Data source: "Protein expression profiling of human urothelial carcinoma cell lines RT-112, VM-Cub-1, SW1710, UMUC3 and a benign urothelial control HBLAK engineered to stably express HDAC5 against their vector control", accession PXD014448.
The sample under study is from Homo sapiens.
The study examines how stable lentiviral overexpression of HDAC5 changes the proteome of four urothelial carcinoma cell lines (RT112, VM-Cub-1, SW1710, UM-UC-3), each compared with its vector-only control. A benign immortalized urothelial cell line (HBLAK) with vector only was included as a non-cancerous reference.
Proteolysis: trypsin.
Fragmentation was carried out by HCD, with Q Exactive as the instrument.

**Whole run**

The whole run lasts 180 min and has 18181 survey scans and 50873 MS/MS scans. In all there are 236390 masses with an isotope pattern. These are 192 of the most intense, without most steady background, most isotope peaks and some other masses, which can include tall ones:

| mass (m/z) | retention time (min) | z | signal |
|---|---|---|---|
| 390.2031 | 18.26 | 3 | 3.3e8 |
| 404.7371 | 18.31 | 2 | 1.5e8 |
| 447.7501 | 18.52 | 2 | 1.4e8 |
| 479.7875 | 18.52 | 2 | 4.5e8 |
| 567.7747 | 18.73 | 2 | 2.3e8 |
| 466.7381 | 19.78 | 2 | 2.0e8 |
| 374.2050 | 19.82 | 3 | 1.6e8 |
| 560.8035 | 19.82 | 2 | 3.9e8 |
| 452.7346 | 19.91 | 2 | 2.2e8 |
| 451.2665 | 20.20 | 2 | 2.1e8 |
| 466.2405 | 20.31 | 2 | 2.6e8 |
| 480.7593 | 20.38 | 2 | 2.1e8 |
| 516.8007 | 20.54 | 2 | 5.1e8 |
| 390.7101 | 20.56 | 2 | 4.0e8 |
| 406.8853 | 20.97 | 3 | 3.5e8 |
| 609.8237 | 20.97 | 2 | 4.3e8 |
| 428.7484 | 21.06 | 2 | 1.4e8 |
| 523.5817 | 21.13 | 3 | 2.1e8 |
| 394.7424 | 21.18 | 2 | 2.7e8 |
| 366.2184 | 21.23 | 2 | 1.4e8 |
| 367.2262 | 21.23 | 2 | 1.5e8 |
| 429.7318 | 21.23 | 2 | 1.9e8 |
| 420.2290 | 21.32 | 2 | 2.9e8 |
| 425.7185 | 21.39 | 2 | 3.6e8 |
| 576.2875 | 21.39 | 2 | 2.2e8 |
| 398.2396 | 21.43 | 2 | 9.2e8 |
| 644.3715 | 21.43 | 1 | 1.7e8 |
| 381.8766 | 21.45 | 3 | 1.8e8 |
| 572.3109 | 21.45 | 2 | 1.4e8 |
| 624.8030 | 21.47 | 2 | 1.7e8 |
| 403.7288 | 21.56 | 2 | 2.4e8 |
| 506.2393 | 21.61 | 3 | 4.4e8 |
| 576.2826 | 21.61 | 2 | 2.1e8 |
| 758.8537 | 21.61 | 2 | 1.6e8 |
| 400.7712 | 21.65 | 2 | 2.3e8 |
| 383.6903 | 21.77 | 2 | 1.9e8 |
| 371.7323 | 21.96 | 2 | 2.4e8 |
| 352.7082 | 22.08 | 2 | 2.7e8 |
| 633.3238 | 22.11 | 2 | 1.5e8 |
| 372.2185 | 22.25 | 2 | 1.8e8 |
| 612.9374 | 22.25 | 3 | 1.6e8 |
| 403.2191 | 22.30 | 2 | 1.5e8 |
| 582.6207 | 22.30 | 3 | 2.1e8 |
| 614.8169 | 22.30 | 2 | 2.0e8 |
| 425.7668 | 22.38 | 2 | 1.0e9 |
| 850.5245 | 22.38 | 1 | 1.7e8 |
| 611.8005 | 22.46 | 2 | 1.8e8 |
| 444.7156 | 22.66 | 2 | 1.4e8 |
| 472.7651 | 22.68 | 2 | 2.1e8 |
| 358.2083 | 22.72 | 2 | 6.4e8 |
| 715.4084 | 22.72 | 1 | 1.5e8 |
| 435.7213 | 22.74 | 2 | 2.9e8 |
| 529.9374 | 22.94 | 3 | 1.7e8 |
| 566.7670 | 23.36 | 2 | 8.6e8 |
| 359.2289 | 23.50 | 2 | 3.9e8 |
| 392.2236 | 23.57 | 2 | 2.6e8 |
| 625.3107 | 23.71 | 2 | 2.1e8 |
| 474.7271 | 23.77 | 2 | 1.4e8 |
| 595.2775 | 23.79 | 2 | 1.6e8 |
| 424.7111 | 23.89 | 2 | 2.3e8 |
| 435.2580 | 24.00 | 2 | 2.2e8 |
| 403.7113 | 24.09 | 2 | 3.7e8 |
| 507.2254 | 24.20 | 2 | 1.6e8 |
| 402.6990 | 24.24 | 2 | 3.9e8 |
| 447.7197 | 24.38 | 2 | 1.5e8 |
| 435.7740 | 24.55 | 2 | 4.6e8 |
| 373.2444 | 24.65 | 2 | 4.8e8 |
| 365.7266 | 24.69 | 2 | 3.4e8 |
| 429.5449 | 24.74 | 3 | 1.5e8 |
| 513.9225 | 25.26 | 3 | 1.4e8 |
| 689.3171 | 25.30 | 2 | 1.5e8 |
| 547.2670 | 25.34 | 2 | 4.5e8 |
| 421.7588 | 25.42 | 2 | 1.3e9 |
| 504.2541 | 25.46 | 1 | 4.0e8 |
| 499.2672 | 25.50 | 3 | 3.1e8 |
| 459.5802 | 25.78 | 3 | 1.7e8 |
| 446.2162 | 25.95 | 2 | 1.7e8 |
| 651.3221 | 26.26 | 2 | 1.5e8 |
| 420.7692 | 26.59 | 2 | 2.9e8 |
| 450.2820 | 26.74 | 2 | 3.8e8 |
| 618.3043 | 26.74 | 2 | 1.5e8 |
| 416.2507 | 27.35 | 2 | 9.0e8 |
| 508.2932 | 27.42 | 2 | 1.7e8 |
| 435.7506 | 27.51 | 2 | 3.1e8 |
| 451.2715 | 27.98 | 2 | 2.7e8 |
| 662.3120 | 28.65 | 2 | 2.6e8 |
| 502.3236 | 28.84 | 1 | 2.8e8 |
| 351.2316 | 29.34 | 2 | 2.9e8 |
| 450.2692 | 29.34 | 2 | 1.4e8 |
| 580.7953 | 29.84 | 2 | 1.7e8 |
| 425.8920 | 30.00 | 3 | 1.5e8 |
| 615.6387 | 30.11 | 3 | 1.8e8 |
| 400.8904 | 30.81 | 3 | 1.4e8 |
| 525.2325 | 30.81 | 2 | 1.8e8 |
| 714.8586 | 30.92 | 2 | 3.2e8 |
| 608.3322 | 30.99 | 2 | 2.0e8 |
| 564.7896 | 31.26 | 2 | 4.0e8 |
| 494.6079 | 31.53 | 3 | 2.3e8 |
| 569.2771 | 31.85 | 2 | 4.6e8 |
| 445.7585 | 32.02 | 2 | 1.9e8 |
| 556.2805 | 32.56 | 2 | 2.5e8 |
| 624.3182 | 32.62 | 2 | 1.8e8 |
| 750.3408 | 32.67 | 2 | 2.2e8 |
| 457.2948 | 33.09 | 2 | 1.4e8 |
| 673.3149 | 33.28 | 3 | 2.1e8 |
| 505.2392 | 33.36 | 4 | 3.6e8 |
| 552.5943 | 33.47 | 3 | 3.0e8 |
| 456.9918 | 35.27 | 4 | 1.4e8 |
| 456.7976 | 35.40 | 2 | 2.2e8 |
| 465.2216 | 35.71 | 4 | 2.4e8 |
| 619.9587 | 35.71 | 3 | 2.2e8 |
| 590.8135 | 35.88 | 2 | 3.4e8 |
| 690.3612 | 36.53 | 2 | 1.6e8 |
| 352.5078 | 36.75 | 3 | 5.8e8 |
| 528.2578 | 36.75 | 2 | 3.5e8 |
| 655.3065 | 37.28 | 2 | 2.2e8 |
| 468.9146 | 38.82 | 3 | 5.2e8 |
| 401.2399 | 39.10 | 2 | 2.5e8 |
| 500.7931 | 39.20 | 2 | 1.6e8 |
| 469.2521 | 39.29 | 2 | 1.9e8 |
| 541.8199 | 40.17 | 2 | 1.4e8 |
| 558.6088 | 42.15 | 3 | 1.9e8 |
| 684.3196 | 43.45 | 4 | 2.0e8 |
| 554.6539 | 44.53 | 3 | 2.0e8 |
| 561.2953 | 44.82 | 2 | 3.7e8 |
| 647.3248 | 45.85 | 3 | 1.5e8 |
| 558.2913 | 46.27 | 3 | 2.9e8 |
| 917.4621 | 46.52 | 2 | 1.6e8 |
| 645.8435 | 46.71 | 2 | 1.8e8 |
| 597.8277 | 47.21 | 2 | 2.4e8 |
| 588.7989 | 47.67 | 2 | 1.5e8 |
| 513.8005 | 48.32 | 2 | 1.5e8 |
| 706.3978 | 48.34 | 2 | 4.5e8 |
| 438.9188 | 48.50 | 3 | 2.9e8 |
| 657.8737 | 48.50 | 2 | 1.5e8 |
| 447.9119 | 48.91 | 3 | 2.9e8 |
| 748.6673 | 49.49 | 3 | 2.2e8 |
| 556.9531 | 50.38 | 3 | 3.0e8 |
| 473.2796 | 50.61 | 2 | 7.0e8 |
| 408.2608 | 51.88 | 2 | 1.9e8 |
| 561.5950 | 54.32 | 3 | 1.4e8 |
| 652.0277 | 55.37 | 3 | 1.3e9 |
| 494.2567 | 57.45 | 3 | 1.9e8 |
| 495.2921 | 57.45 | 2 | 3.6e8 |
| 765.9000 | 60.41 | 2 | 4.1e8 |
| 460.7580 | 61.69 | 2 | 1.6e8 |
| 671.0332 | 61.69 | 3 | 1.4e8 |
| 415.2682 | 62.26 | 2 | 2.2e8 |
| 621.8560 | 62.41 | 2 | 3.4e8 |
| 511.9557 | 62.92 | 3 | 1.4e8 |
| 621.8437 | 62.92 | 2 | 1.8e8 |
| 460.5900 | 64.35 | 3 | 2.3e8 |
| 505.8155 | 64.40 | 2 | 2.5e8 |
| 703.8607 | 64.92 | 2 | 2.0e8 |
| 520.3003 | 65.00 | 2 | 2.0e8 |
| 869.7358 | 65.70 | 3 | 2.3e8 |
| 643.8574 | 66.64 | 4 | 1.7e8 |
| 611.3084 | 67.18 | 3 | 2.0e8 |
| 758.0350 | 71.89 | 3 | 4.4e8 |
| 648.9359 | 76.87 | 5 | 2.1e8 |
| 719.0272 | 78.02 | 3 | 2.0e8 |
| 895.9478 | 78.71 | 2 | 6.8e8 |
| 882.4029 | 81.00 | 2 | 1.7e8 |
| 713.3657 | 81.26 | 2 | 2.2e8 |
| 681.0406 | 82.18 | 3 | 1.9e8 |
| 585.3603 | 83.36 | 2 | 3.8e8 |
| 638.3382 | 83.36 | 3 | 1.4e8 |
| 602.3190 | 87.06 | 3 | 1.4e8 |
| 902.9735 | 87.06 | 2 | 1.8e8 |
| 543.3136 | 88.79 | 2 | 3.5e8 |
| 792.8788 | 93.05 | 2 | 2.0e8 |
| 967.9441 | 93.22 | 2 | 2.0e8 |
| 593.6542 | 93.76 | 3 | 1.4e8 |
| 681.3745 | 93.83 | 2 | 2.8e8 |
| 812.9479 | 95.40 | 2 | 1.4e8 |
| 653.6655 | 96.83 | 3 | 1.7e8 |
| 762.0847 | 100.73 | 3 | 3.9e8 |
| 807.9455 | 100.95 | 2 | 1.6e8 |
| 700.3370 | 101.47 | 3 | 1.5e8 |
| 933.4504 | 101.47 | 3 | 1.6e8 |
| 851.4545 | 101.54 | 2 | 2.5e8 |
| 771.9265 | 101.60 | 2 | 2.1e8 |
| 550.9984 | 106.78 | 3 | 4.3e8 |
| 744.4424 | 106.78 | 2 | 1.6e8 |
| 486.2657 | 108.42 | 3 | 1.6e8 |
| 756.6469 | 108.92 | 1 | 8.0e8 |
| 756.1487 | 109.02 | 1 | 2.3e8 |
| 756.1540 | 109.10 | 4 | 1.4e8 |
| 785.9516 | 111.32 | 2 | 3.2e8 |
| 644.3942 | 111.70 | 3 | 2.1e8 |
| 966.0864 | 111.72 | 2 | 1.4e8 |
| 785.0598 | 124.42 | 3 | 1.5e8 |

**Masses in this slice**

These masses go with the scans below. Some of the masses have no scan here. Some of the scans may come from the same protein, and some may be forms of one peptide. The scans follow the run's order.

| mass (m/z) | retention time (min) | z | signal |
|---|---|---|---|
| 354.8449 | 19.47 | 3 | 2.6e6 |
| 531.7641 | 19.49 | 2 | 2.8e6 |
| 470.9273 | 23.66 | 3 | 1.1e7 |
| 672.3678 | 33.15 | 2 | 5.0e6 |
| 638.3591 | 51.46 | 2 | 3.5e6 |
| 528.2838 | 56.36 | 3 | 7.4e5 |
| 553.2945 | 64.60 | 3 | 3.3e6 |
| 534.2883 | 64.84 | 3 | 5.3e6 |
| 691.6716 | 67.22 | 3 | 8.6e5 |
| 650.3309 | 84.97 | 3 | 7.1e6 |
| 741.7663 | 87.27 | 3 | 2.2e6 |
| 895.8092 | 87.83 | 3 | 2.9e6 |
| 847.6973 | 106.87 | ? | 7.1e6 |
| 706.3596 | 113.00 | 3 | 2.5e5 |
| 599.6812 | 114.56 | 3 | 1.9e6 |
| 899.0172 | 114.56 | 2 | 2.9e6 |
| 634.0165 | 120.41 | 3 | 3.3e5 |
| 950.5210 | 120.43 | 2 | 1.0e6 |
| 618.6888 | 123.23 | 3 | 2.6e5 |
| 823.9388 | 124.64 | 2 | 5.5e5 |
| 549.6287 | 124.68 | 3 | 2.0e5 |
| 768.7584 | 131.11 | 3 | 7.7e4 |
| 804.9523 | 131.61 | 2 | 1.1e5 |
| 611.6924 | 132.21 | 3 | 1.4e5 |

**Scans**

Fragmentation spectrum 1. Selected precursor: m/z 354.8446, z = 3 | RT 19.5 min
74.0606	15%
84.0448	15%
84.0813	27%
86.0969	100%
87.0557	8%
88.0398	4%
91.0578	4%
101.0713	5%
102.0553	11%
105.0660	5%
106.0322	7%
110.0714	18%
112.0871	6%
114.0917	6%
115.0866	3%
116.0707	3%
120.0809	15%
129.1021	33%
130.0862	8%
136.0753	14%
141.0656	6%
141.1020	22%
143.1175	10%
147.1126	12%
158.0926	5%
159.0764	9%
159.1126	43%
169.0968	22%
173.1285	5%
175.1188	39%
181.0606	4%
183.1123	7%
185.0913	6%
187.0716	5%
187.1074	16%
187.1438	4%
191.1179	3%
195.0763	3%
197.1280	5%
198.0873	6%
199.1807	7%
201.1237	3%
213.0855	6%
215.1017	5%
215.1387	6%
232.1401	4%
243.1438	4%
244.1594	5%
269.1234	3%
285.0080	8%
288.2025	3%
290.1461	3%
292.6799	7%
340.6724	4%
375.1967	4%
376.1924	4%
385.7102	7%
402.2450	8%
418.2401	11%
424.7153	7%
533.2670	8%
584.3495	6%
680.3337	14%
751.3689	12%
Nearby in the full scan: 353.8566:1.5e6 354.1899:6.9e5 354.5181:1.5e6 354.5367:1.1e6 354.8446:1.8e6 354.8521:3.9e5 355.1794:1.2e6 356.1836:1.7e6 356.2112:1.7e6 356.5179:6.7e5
Assigned peaks: 175.1188: y1, 290.1461: y2, 418.2401: y3, 533.2670: y4, 680.3337: y5, 340.6724: y5++, 751.3689: y6, 376.1924: y6++, 424.7153: y7++, 215.1017: b2, 158.0926: y1-NH3, 187.1074: a2, 84.0813: imm. K-NH3, 88.0398: imm. D, 112.0871: imm. R-NH3, 120.0809: imm. F
Rank 1: VDPAFDKDR
Confidence: high
Close rivals: none found

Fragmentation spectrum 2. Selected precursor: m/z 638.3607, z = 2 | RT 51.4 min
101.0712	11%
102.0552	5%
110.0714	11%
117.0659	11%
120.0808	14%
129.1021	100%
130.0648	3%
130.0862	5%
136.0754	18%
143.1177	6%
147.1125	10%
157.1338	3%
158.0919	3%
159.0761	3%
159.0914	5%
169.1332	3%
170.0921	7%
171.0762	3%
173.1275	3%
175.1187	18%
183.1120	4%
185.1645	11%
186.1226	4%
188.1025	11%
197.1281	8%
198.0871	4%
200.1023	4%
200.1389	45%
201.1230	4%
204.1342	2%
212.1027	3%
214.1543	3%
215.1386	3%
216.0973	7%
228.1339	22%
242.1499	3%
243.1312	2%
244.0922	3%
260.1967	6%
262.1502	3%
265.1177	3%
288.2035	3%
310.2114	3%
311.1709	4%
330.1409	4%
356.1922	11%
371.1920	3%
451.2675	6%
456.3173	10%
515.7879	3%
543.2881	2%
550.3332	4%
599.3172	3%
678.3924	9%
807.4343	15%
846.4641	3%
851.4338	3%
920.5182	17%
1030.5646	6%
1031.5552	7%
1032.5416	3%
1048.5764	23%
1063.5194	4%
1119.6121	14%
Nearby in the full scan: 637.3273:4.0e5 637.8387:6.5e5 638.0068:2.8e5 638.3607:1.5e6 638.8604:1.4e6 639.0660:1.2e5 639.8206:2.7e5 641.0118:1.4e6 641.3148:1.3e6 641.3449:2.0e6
Assigned peaks: 175.1187: y1, 288.2035: y2, 451.2675: y3, 550.3332: y4, 678.3924: y5, 807.4343: y6, 920.5182: y7, 1048.5764: y8, 1119.6121: y9, 228.1339: b2, 356.1922: b3, 158.0919: y1-NH3, 1030.5646: y8-H2O, 1031.5552: y8-NH3, 515.7879: y8-H2O++, 129.1021: a1, 200.1389: a2, 200.1023: int AQ, 214.1543: int QL-CO, 215.1386: int LE-CO, 242.1499: int QL, 243.1312: int LE, 371.1920: int QLE, 101.0712: imm. Q, 102.0552: imm. E, 136.0754: imm. Y
Rank 1: (+57.02)-VAQLEQVYIR
Confidence: fairly high
Close rivals: none found

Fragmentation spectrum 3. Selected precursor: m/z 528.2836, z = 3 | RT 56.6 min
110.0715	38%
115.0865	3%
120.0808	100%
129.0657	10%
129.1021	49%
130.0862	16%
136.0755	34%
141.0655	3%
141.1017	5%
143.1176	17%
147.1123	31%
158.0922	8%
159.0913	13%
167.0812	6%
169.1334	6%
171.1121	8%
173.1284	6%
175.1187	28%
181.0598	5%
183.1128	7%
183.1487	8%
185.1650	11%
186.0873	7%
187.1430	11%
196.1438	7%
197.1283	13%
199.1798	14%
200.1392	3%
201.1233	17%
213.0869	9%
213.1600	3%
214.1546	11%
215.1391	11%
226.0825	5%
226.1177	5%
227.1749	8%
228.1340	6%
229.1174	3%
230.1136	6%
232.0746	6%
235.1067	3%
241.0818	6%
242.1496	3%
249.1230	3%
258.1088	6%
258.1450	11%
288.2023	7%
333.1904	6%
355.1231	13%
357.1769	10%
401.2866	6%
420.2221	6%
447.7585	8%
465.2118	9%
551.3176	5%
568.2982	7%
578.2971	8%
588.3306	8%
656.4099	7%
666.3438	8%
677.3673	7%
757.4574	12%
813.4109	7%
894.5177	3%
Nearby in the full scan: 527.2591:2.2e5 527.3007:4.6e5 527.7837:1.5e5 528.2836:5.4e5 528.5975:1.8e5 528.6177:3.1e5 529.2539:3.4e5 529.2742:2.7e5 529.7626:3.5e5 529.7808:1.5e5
Assigned peaks: 175.1187: y1, 288.2023: y2, 401.2866: y3, 757.4574: y6, 894.5177: y7, 447.7585: y7++, 158.0922: y1-NH3, 588.3306: y10-NH3++, 226.0825: b2-H2O, 357.1769: int NEL, 110.0715: imm. H, 120.0808: imm. F
Rank 1: QDFQGLHNELLLR
Confidence: fairly high
Close rivals: none found

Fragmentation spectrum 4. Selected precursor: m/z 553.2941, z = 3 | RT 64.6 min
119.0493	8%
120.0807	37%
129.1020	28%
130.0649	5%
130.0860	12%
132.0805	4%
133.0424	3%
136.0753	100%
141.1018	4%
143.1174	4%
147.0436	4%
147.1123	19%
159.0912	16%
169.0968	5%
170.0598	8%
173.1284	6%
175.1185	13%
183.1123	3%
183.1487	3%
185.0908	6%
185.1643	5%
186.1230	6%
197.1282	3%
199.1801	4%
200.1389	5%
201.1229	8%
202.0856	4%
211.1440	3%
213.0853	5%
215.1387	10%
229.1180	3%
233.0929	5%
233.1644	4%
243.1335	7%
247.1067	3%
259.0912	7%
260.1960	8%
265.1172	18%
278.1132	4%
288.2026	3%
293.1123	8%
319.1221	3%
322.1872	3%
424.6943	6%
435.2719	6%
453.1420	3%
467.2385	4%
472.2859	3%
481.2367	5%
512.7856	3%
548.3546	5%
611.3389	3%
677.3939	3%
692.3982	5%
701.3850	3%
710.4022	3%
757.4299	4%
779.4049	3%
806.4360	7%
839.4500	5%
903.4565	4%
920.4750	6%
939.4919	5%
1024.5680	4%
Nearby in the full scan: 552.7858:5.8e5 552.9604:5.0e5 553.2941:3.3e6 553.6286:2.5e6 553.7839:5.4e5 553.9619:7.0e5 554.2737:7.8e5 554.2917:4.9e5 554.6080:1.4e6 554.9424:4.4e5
Assigned peaks: 147.1123: y1, 260.1960: y2, 611.3389: y5, 710.4022: y6, 839.4500: y7, 1024.5680: y8, 512.7856: y8++, 293.1123: b2, 129.1020: y1-H2O, 130.0860: y1-NH3, 692.3982: y6-H2O, 265.1172: a2, 136.0753: imm. Y
Rank 1: YEEIVK(+57.02)EVSTYIK
Confidence: medium
Close rivals: none found

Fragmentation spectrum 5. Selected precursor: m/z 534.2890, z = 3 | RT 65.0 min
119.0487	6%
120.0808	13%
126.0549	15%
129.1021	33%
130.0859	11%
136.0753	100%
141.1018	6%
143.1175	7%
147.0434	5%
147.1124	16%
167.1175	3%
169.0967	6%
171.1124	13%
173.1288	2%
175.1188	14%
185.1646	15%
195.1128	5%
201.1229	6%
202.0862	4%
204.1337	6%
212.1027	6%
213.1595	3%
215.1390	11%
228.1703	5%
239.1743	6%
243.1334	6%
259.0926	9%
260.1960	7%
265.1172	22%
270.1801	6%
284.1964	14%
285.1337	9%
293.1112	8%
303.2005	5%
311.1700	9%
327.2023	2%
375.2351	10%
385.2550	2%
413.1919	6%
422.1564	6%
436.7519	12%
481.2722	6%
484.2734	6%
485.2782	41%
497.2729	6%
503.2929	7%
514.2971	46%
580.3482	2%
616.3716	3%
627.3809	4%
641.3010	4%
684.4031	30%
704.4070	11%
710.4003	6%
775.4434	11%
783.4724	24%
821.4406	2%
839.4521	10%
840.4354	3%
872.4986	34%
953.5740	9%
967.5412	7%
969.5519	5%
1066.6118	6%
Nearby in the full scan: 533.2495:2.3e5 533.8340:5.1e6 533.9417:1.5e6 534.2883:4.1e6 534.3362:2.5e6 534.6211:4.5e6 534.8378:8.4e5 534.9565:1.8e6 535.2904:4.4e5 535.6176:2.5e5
Assigned peaks: 147.1124: y1, 260.1960: y2, 710.4003: y6, 839.4521: y7, 967.5412: y8, 484.2734: y8++, 1066.6118: y9, 293.1112: b2, 422.1564: b3, 129.1021: y1-H2O, 130.0859: y1-NH3, 821.4406: y7-H2O, 265.1172: a2, 136.0753: imm. Y
Rank 1: YEEIVKEVSTYIK
Confidence: high
Close rivals: none found
Probable co-eluting peptide: IGIVGLPNVGK (2+), giving 171.1124: b2, 204.1337: y2, 284.1964: b3, 303.2005: y3, 514.2971: y5, 627.3809: y6, 684.4031: y7, 783.4724: y8, 953.5740: y10

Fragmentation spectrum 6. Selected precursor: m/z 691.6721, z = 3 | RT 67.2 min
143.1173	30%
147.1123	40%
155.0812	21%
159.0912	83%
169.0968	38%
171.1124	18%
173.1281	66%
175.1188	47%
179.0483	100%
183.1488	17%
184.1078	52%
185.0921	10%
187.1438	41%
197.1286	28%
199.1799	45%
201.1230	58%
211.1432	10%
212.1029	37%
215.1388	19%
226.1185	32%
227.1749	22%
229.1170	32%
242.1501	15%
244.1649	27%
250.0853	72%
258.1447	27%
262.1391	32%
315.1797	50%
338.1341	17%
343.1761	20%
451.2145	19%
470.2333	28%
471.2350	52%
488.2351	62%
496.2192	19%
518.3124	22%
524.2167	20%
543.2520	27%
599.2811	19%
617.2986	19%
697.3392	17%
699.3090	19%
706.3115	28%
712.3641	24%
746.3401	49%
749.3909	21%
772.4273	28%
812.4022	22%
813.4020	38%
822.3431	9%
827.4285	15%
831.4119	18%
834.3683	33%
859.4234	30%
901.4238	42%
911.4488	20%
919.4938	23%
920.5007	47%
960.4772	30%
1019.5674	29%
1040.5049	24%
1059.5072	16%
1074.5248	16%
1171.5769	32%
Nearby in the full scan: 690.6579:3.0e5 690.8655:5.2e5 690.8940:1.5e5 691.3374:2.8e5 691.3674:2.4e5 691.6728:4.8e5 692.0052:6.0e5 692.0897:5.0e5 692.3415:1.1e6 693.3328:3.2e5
Assigned peaks: 147.1123: y1, 470.2333: y4, 599.2811: y5, 712.3641: y6, 813.4020: y7, 960.4772: y8, 1074.5248: y9, 1171.5769: y10, 343.1761: b2, 471.2350: b3, 258.1447: y2-H2O, 315.1797: a2, 159.0912: imm. W
Rank 1: (+57.02)-VWQLGSSSPNFTLEGHEK
Confidence: medium
Close rivals: none found

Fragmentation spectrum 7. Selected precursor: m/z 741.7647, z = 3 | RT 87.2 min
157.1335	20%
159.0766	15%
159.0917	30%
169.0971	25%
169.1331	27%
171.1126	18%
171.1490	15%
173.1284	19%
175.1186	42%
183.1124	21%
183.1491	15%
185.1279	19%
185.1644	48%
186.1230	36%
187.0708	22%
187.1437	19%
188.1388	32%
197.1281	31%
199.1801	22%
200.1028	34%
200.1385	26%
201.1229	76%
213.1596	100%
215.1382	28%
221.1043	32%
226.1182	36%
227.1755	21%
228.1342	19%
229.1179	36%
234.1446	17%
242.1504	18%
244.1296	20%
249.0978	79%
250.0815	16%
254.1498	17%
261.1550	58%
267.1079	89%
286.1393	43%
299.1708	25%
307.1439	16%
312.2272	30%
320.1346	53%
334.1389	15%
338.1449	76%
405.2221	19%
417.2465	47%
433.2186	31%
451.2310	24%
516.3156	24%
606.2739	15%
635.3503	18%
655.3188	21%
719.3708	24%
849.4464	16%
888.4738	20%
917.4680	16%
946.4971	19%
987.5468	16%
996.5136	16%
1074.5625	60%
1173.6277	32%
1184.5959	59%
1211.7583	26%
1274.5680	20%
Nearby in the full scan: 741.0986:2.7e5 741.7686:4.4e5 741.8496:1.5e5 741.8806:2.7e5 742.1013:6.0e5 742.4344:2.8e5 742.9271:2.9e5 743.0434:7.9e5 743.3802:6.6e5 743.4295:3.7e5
Assigned peaks: 261.1550: y2, 417.2465: y4, 516.3156: y5, 1211.7583: y11, 267.1079: b2, 338.1449: b3, 451.2310: b4, 226.1182: b4++, 635.3503: b6, 244.1296: y2-NH3, 249.0978: b2-H2O, 320.1346: b3-H2O, 433.2186: b4-H2O
Rank 1: EHALLAYTLGVK(+57.02)QLIVGVNK
Confidence: very low
Close rivals: none found

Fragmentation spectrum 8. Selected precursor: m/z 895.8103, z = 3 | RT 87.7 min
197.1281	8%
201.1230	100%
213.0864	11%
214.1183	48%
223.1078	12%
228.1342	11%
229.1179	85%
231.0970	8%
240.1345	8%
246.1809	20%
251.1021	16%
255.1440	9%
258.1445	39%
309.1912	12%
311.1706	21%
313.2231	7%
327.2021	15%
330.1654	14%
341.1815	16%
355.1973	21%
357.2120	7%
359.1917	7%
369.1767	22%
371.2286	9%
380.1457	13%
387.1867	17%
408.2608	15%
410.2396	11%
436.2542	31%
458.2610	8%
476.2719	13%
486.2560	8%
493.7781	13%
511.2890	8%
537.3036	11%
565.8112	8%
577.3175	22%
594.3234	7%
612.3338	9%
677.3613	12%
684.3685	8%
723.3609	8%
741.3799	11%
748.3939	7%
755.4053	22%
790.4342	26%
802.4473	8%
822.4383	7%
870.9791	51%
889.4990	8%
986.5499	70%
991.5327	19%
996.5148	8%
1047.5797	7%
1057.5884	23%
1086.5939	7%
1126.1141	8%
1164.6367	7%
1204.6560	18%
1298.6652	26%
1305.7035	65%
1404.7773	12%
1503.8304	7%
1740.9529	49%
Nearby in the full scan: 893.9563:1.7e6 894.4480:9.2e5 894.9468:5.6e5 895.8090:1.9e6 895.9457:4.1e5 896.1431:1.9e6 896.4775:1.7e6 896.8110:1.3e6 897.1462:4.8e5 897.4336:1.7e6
Assigned peaks: 986.5499: y8, 493.7781: y8++, 537.3036: y9++, 201.1230: b2, 359.1917: b4, 458.2610: b5, 258.1445: y2-H2O, 387.1867: y3-H2O, 577.3175: y10-NH3++, 802.4473: y13-NH3++, 341.1815: b4-H2O, 371.2286: int LASV
Rank 1: SLASVSYAAVDFFRPSAQRLIEEK via the M+1 peak
Confidence: low
Close rivals: none found

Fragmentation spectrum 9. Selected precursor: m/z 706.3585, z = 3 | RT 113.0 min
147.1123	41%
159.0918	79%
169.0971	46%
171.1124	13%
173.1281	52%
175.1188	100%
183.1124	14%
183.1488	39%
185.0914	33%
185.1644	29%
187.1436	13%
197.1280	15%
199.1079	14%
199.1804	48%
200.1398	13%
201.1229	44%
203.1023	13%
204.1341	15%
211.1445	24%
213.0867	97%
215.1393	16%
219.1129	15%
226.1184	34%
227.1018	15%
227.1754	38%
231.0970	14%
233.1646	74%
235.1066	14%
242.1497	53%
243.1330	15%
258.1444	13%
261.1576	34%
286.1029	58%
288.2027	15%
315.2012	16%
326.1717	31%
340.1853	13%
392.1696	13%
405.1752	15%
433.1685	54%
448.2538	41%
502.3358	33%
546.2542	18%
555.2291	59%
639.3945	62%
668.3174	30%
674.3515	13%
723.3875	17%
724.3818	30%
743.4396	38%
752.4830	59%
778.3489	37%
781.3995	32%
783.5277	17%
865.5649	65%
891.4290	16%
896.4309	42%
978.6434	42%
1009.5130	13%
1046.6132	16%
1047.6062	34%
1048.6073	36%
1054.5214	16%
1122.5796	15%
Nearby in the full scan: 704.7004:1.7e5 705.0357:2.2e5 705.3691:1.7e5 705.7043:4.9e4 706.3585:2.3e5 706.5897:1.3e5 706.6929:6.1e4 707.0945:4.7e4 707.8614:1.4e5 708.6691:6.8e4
Assigned peaks: 175.1188: y1, 392.1696: y3, 555.2291: y4, 668.3174: y5, 781.3995: y6, 896.4309: y7, 1009.5130: y8, 242.1497: b2
Rank 1: LQESVPDPELIDLIYC(+57.02)GR
Confidence: high
Close rivals: none found

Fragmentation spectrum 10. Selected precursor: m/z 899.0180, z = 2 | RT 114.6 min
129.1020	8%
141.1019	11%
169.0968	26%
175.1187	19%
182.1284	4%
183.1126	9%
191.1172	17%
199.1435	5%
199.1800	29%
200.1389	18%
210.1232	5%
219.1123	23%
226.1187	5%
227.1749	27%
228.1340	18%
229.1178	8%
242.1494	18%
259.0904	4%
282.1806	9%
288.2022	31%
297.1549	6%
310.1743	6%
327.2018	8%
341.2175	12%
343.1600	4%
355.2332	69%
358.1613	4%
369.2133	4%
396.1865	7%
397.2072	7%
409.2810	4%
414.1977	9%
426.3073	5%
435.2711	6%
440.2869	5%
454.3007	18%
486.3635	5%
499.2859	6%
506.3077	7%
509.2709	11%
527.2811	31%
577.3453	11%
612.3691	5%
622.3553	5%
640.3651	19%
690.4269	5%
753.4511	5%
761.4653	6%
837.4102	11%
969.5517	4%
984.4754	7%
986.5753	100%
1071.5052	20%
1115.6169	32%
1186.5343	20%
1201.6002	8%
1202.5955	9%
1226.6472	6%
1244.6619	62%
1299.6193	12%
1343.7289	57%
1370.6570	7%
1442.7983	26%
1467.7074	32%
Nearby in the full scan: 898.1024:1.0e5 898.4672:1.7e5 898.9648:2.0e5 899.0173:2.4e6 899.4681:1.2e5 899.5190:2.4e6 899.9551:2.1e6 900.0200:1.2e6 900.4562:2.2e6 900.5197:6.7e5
Assigned peaks: 175.1187: y1, 288.2022: y2, 435.2711: y3, 506.3077: y4, 577.3453: y5, 690.4269: y6, 761.4653: y7, 986.5753: y9, 1115.6169: y10, 1244.6619: y11, 1343.7289: y12, 1442.7983: y13, 227.1749: b2, 355.2332: b3, 454.3007: b4, 969.5517: y9-NH3, 1226.6472: y11-H2O, 199.1800: a2, 426.3073: a4, 191.1172: int AF-CO, 199.1435: int VV, 200.1389: int QV-CO, 219.1123: int AF, 226.1187: int PQ, 228.1340: int QV, 229.1178: int VE, 242.1494: int LQ, 259.0904: int EE, 297.1549: int PQA, 327.2018: int QVV, 341.2175: int LQV, 358.1613: int VEE, 440.2869: int LQVV
Rank 1: LLQVVEEPQALAAFLR
Confidence: high
Close rivals: none found

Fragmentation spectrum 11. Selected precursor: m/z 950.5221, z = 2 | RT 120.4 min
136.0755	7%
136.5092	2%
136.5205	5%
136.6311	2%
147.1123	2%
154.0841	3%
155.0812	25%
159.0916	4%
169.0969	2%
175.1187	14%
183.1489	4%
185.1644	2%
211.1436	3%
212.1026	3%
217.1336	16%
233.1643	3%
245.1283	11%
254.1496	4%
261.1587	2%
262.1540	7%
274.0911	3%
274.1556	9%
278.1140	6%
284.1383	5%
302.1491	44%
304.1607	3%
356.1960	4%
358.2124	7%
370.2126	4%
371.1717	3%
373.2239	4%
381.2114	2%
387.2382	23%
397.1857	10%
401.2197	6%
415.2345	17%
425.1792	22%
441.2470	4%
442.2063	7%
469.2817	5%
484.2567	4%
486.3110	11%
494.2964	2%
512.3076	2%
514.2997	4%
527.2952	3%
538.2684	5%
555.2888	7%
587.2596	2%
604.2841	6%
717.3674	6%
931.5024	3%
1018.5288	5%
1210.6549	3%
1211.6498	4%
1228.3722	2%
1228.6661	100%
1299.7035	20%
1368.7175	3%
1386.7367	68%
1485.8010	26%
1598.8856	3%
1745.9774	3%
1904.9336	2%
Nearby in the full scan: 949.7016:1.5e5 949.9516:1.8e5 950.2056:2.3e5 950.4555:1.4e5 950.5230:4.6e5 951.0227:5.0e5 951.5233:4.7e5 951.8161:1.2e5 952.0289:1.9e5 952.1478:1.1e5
Assigned peaks: 175.1187: y1, 304.1607: y2, 604.2841: y4, 717.3674: y5, 931.5024: y7, 1018.5288: y8, 1228.6661: y10, 1299.7035: y11, 1386.7367: y12, 1485.8010: y13, 1598.8856: y14, 155.0812: b2, 302.1491: b3, 415.2345: b4, 514.2997: b5, 587.2596: y4-NH3, 1210.6549: y10-H2O, 1211.6498: y10-NH3, 1368.7175: y12-H2O, 284.1383: b3-H2O, 274.1556: a3, 387.2382: a4, 169.0969: int AP, 183.1489: int PL-CO, 211.1436: int PL, 217.1336: int PF-CO, 233.1643: int FL-CO, 245.1283: int PF, 261.1587: int FL, 358.2124: int PFL, 512.3076: int PLSTI, 527.2952: int IINW, 159.0916: imm. W
Rank 1: GPFLVSAPLSTIINWER
Confidence: high
Close rivals: none found

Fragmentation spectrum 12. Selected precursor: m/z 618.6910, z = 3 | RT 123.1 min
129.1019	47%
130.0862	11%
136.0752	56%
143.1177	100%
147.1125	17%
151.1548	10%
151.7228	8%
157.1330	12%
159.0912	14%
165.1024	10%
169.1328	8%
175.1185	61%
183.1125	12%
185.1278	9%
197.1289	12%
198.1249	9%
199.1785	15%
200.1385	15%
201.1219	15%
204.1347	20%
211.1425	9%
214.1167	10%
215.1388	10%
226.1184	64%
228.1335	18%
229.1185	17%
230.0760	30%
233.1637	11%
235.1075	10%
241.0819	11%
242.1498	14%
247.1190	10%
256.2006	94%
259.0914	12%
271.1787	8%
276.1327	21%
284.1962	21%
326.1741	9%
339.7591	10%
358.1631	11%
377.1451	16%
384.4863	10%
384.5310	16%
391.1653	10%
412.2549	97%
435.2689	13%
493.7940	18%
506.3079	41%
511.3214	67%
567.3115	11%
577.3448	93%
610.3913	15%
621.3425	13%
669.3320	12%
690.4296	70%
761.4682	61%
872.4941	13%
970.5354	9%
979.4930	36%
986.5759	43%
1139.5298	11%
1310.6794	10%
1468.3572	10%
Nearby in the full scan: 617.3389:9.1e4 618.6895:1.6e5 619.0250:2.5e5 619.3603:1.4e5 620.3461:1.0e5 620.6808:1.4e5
Compared with scan 10, this peptide measures about 57.03 Da heavier. Recurring here: scan 10's y1, y3, y4, y5, y6, y7 and y9. Shifted by that mass: scan 10's b2 to 284.1962, b3 to 412.2549, b4 to 511.3214.
Assigned peaks: 175.1185: y1, 435.2689: y3, 506.3079: y4, 577.3448: y5, 690.4296: y6, 761.4682: y7, 986.5759: y9, 493.7940: y9++, 284.1962: b2, 412.2549: b3, 511.3214: b4, 610.3913: b5, 271.1787: y2-NH3, 872.4941: y8-NH3, 143.1177: a1, 256.2006: a2, 157.1330: int AL-CO, 185.1278: int AL, 198.1249: int PQ-CO, 200.1385: int QV-CO, 201.1219: int VE-CO, 226.1184: int PQ, 228.1335: int QV, 229.1185: int VE, 241.0819: int EE-H2O, 242.1498: int LQ, 259.0914: int EE, 358.1631: int VEE
Rank 1: (+57.02)-LLQVVEEPQALAAFLR
Confidence: medium
Close rivals: none found

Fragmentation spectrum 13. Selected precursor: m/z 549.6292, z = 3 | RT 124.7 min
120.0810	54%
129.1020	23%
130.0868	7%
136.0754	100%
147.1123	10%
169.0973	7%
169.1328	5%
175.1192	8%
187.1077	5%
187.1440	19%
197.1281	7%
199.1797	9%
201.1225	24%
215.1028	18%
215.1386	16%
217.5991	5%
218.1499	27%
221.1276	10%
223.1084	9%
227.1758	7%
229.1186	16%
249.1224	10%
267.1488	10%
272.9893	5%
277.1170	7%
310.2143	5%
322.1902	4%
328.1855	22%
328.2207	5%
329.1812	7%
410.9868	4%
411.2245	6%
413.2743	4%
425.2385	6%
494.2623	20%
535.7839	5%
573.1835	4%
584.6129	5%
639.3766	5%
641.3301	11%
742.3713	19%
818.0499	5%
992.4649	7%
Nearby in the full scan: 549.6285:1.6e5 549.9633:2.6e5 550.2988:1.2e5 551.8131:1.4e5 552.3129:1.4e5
Assigned peaks: 147.1123: y1, 218.1499: y2, 494.2623: y4, 641.3301: y5, 742.3713: y6, 992.4649: y8, 215.1028: b2, 328.1855: b3, 129.1020: y1-H2O, 130.0868: y1-NH3, 201.1225: y2-NH3, 329.1812: y3-H2O, 187.1077: a2, 187.1440: int IT-CO, 197.1281: int IT-H2O, 199.1797: int LI-CO, 215.1386: int IT, 221.1276: int TF-CO, 227.1758: int LI, 229.1186: int DL, 249.1224: int TF, 277.1170: int FE, 310.2143: int LIT-H2O, 328.2207: int LIT, 120.0810: imm. F, 136.0754: imm. Y
Rank 1: VDLITLSYTFFEAK
Confidence: high
Close rivals: none found

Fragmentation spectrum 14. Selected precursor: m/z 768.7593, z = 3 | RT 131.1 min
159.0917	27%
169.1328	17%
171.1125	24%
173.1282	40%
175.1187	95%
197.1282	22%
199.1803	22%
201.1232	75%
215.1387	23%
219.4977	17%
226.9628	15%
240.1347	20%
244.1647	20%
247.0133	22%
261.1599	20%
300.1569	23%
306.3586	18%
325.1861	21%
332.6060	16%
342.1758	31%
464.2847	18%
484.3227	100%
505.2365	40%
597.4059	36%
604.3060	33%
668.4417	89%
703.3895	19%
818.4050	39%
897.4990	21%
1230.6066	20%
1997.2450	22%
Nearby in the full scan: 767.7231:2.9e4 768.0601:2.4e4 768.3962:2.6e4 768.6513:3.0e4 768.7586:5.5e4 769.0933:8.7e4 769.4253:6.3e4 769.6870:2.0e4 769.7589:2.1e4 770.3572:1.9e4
Assigned peaks: 175.1187: y1, 484.3227: y4, 597.4059: y5, 668.4417: y6, 342.1758: b3, 505.2365: b4, 604.3060: b5, 818.4050: b7, 169.1328: int PV-CO, 197.1282: int PV, 215.1387: int LT
Rank 1: (+57.02)-VGQYVVDLTSFEQLALPVLR
Confidence: low
Close rivals: none found

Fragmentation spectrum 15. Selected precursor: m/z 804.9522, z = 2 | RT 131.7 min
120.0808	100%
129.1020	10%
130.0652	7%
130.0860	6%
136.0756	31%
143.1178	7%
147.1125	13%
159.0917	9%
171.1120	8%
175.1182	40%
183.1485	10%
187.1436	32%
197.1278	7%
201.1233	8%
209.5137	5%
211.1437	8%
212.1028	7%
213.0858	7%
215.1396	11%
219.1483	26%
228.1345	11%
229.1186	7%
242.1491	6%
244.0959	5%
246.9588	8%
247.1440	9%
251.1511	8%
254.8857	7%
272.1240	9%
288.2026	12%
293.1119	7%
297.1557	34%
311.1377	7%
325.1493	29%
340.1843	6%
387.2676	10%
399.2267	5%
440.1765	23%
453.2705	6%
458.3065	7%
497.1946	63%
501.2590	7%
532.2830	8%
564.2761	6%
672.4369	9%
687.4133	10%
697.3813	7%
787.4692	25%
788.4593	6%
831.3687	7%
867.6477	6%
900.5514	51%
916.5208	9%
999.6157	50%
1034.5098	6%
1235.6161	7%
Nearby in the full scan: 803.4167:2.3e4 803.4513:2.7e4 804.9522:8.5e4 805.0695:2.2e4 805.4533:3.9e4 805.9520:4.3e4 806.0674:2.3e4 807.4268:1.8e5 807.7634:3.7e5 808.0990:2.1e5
Assigned peaks: 175.1182: y1, 288.2026: y2, 387.2676: y3, 458.3065: y4, 672.4369: y6, 787.4692: y7, 900.5514: y8, 999.6157: y9, 325.1493: b3, 440.1765: b4, 497.1946: b5, 297.1557: a3, 143.1178: int GL-CO, 171.1120: int GL, 187.1436: int TL-CO, 197.1278: int TL-H2O, 201.1233: int LD-CO, 215.1396: int TL, 229.1186: int LD, 272.1240: int VDG
Rank 1: (-17.03)-QNVDGLVLDTLAVIR
Confidence: high
Close rivals: none found

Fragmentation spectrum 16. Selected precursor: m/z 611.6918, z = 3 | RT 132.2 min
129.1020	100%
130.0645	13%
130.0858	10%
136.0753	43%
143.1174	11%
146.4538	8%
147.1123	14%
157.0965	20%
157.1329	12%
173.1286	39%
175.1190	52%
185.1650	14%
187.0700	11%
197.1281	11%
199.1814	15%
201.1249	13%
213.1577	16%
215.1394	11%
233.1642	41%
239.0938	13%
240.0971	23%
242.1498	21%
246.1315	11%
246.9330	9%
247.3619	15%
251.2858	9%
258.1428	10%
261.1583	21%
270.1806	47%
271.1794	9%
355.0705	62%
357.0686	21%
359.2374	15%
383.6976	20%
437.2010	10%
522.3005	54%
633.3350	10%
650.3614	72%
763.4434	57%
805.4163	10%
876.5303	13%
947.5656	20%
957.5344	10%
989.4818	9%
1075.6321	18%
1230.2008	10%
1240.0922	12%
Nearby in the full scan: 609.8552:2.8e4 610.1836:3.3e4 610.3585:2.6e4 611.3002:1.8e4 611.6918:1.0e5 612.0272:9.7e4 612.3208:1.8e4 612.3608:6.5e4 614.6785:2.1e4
Assigned peaks: 175.1190: y1, 359.2374: y3, 522.3005: y4, 650.3614: y5, 763.4434: y6, 876.5303: y7, 947.5656: y8, 1075.6321: y9, 157.0965: b2, 270.1806: b3, 957.5344: b9, 271.1794: y2-NH3, 633.3350: y5-NH3, 129.1020: a2, 185.1650: int VL-CO, 213.1577: int VL, 233.1642: int FL-CO, 242.1498: int IQ, 261.1583: int FL, 136.0753: imm. Y
Rank 1: GVLVFLEQALIQYALR
Confidence: high
Close rivals: none found

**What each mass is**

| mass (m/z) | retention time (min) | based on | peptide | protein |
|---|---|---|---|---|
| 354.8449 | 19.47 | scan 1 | VDPAFDKDR | TIMM44 |
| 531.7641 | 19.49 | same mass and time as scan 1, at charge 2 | VDPAFDKDR | TIMM44 |
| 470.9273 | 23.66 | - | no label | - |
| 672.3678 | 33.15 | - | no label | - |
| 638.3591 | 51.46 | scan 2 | (+57.02)-VAQLEQVYIR | SNRPD3 |
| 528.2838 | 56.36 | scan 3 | QDFQGLHNELLLR | ATR |
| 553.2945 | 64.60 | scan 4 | YEEIVK(+57.02)EVSTYIK (uncertain) | EEF1A1 (or a close relative), if the peptide is right |
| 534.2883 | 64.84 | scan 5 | YEEIVKEVSTYIK | EEF1A1 (or a close relative) |
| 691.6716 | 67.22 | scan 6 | (+57.02)-VWQLGSSSPNFTLEGHEK (uncertain) | COPB2, if the peptide is right |
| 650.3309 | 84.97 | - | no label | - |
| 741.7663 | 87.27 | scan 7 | EHALLAYTLGVK(+57.02)QLIVGVNK (only a guess) | EEF1A1 (or a close relative), if the peptide is right |
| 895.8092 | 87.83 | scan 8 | SLASVSYAAVDFFRPSAQRLIEEK via the M+1 peak (uncertain) | DDX50, if the peptide is right |
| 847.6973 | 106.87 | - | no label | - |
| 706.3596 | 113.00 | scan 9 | LQESVPDPELIDLIYC(+57.02)GR | UBL7 |
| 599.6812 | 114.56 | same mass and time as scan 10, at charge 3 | LLQVVEEPQALAAFLR | GRWD1 |
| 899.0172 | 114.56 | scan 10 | LLQVVEEPQALAAFLR | GRWD1 |
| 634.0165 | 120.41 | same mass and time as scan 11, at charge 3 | GPFLVSAPLSTIINWER | CHD4 (or a close relative) |
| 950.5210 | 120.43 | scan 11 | GPFLVSAPLSTIINWER | CHD4 (or a close relative) |
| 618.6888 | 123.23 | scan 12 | (+57.02)-LLQVVEEPQALAAFLR (uncertain) | GRWD1, if the peptide is right |
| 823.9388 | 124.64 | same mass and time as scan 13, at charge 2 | VDLITLSYTFFEAK | COX11 |
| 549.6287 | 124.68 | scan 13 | VDLITLSYTFFEAK | COX11 |
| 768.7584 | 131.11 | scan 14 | (+57.02)-VGQYVVDLTSFEQLALPVLR (only a guess) | NTPCR, if the peptide is right |
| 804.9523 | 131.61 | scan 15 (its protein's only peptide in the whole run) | (-17.03)-QNVDGLVLDTLAVIR | RSPRY1 (rests on one peptide) |
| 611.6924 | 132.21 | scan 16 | GVLVFLEQALIQYALR | SARS1 |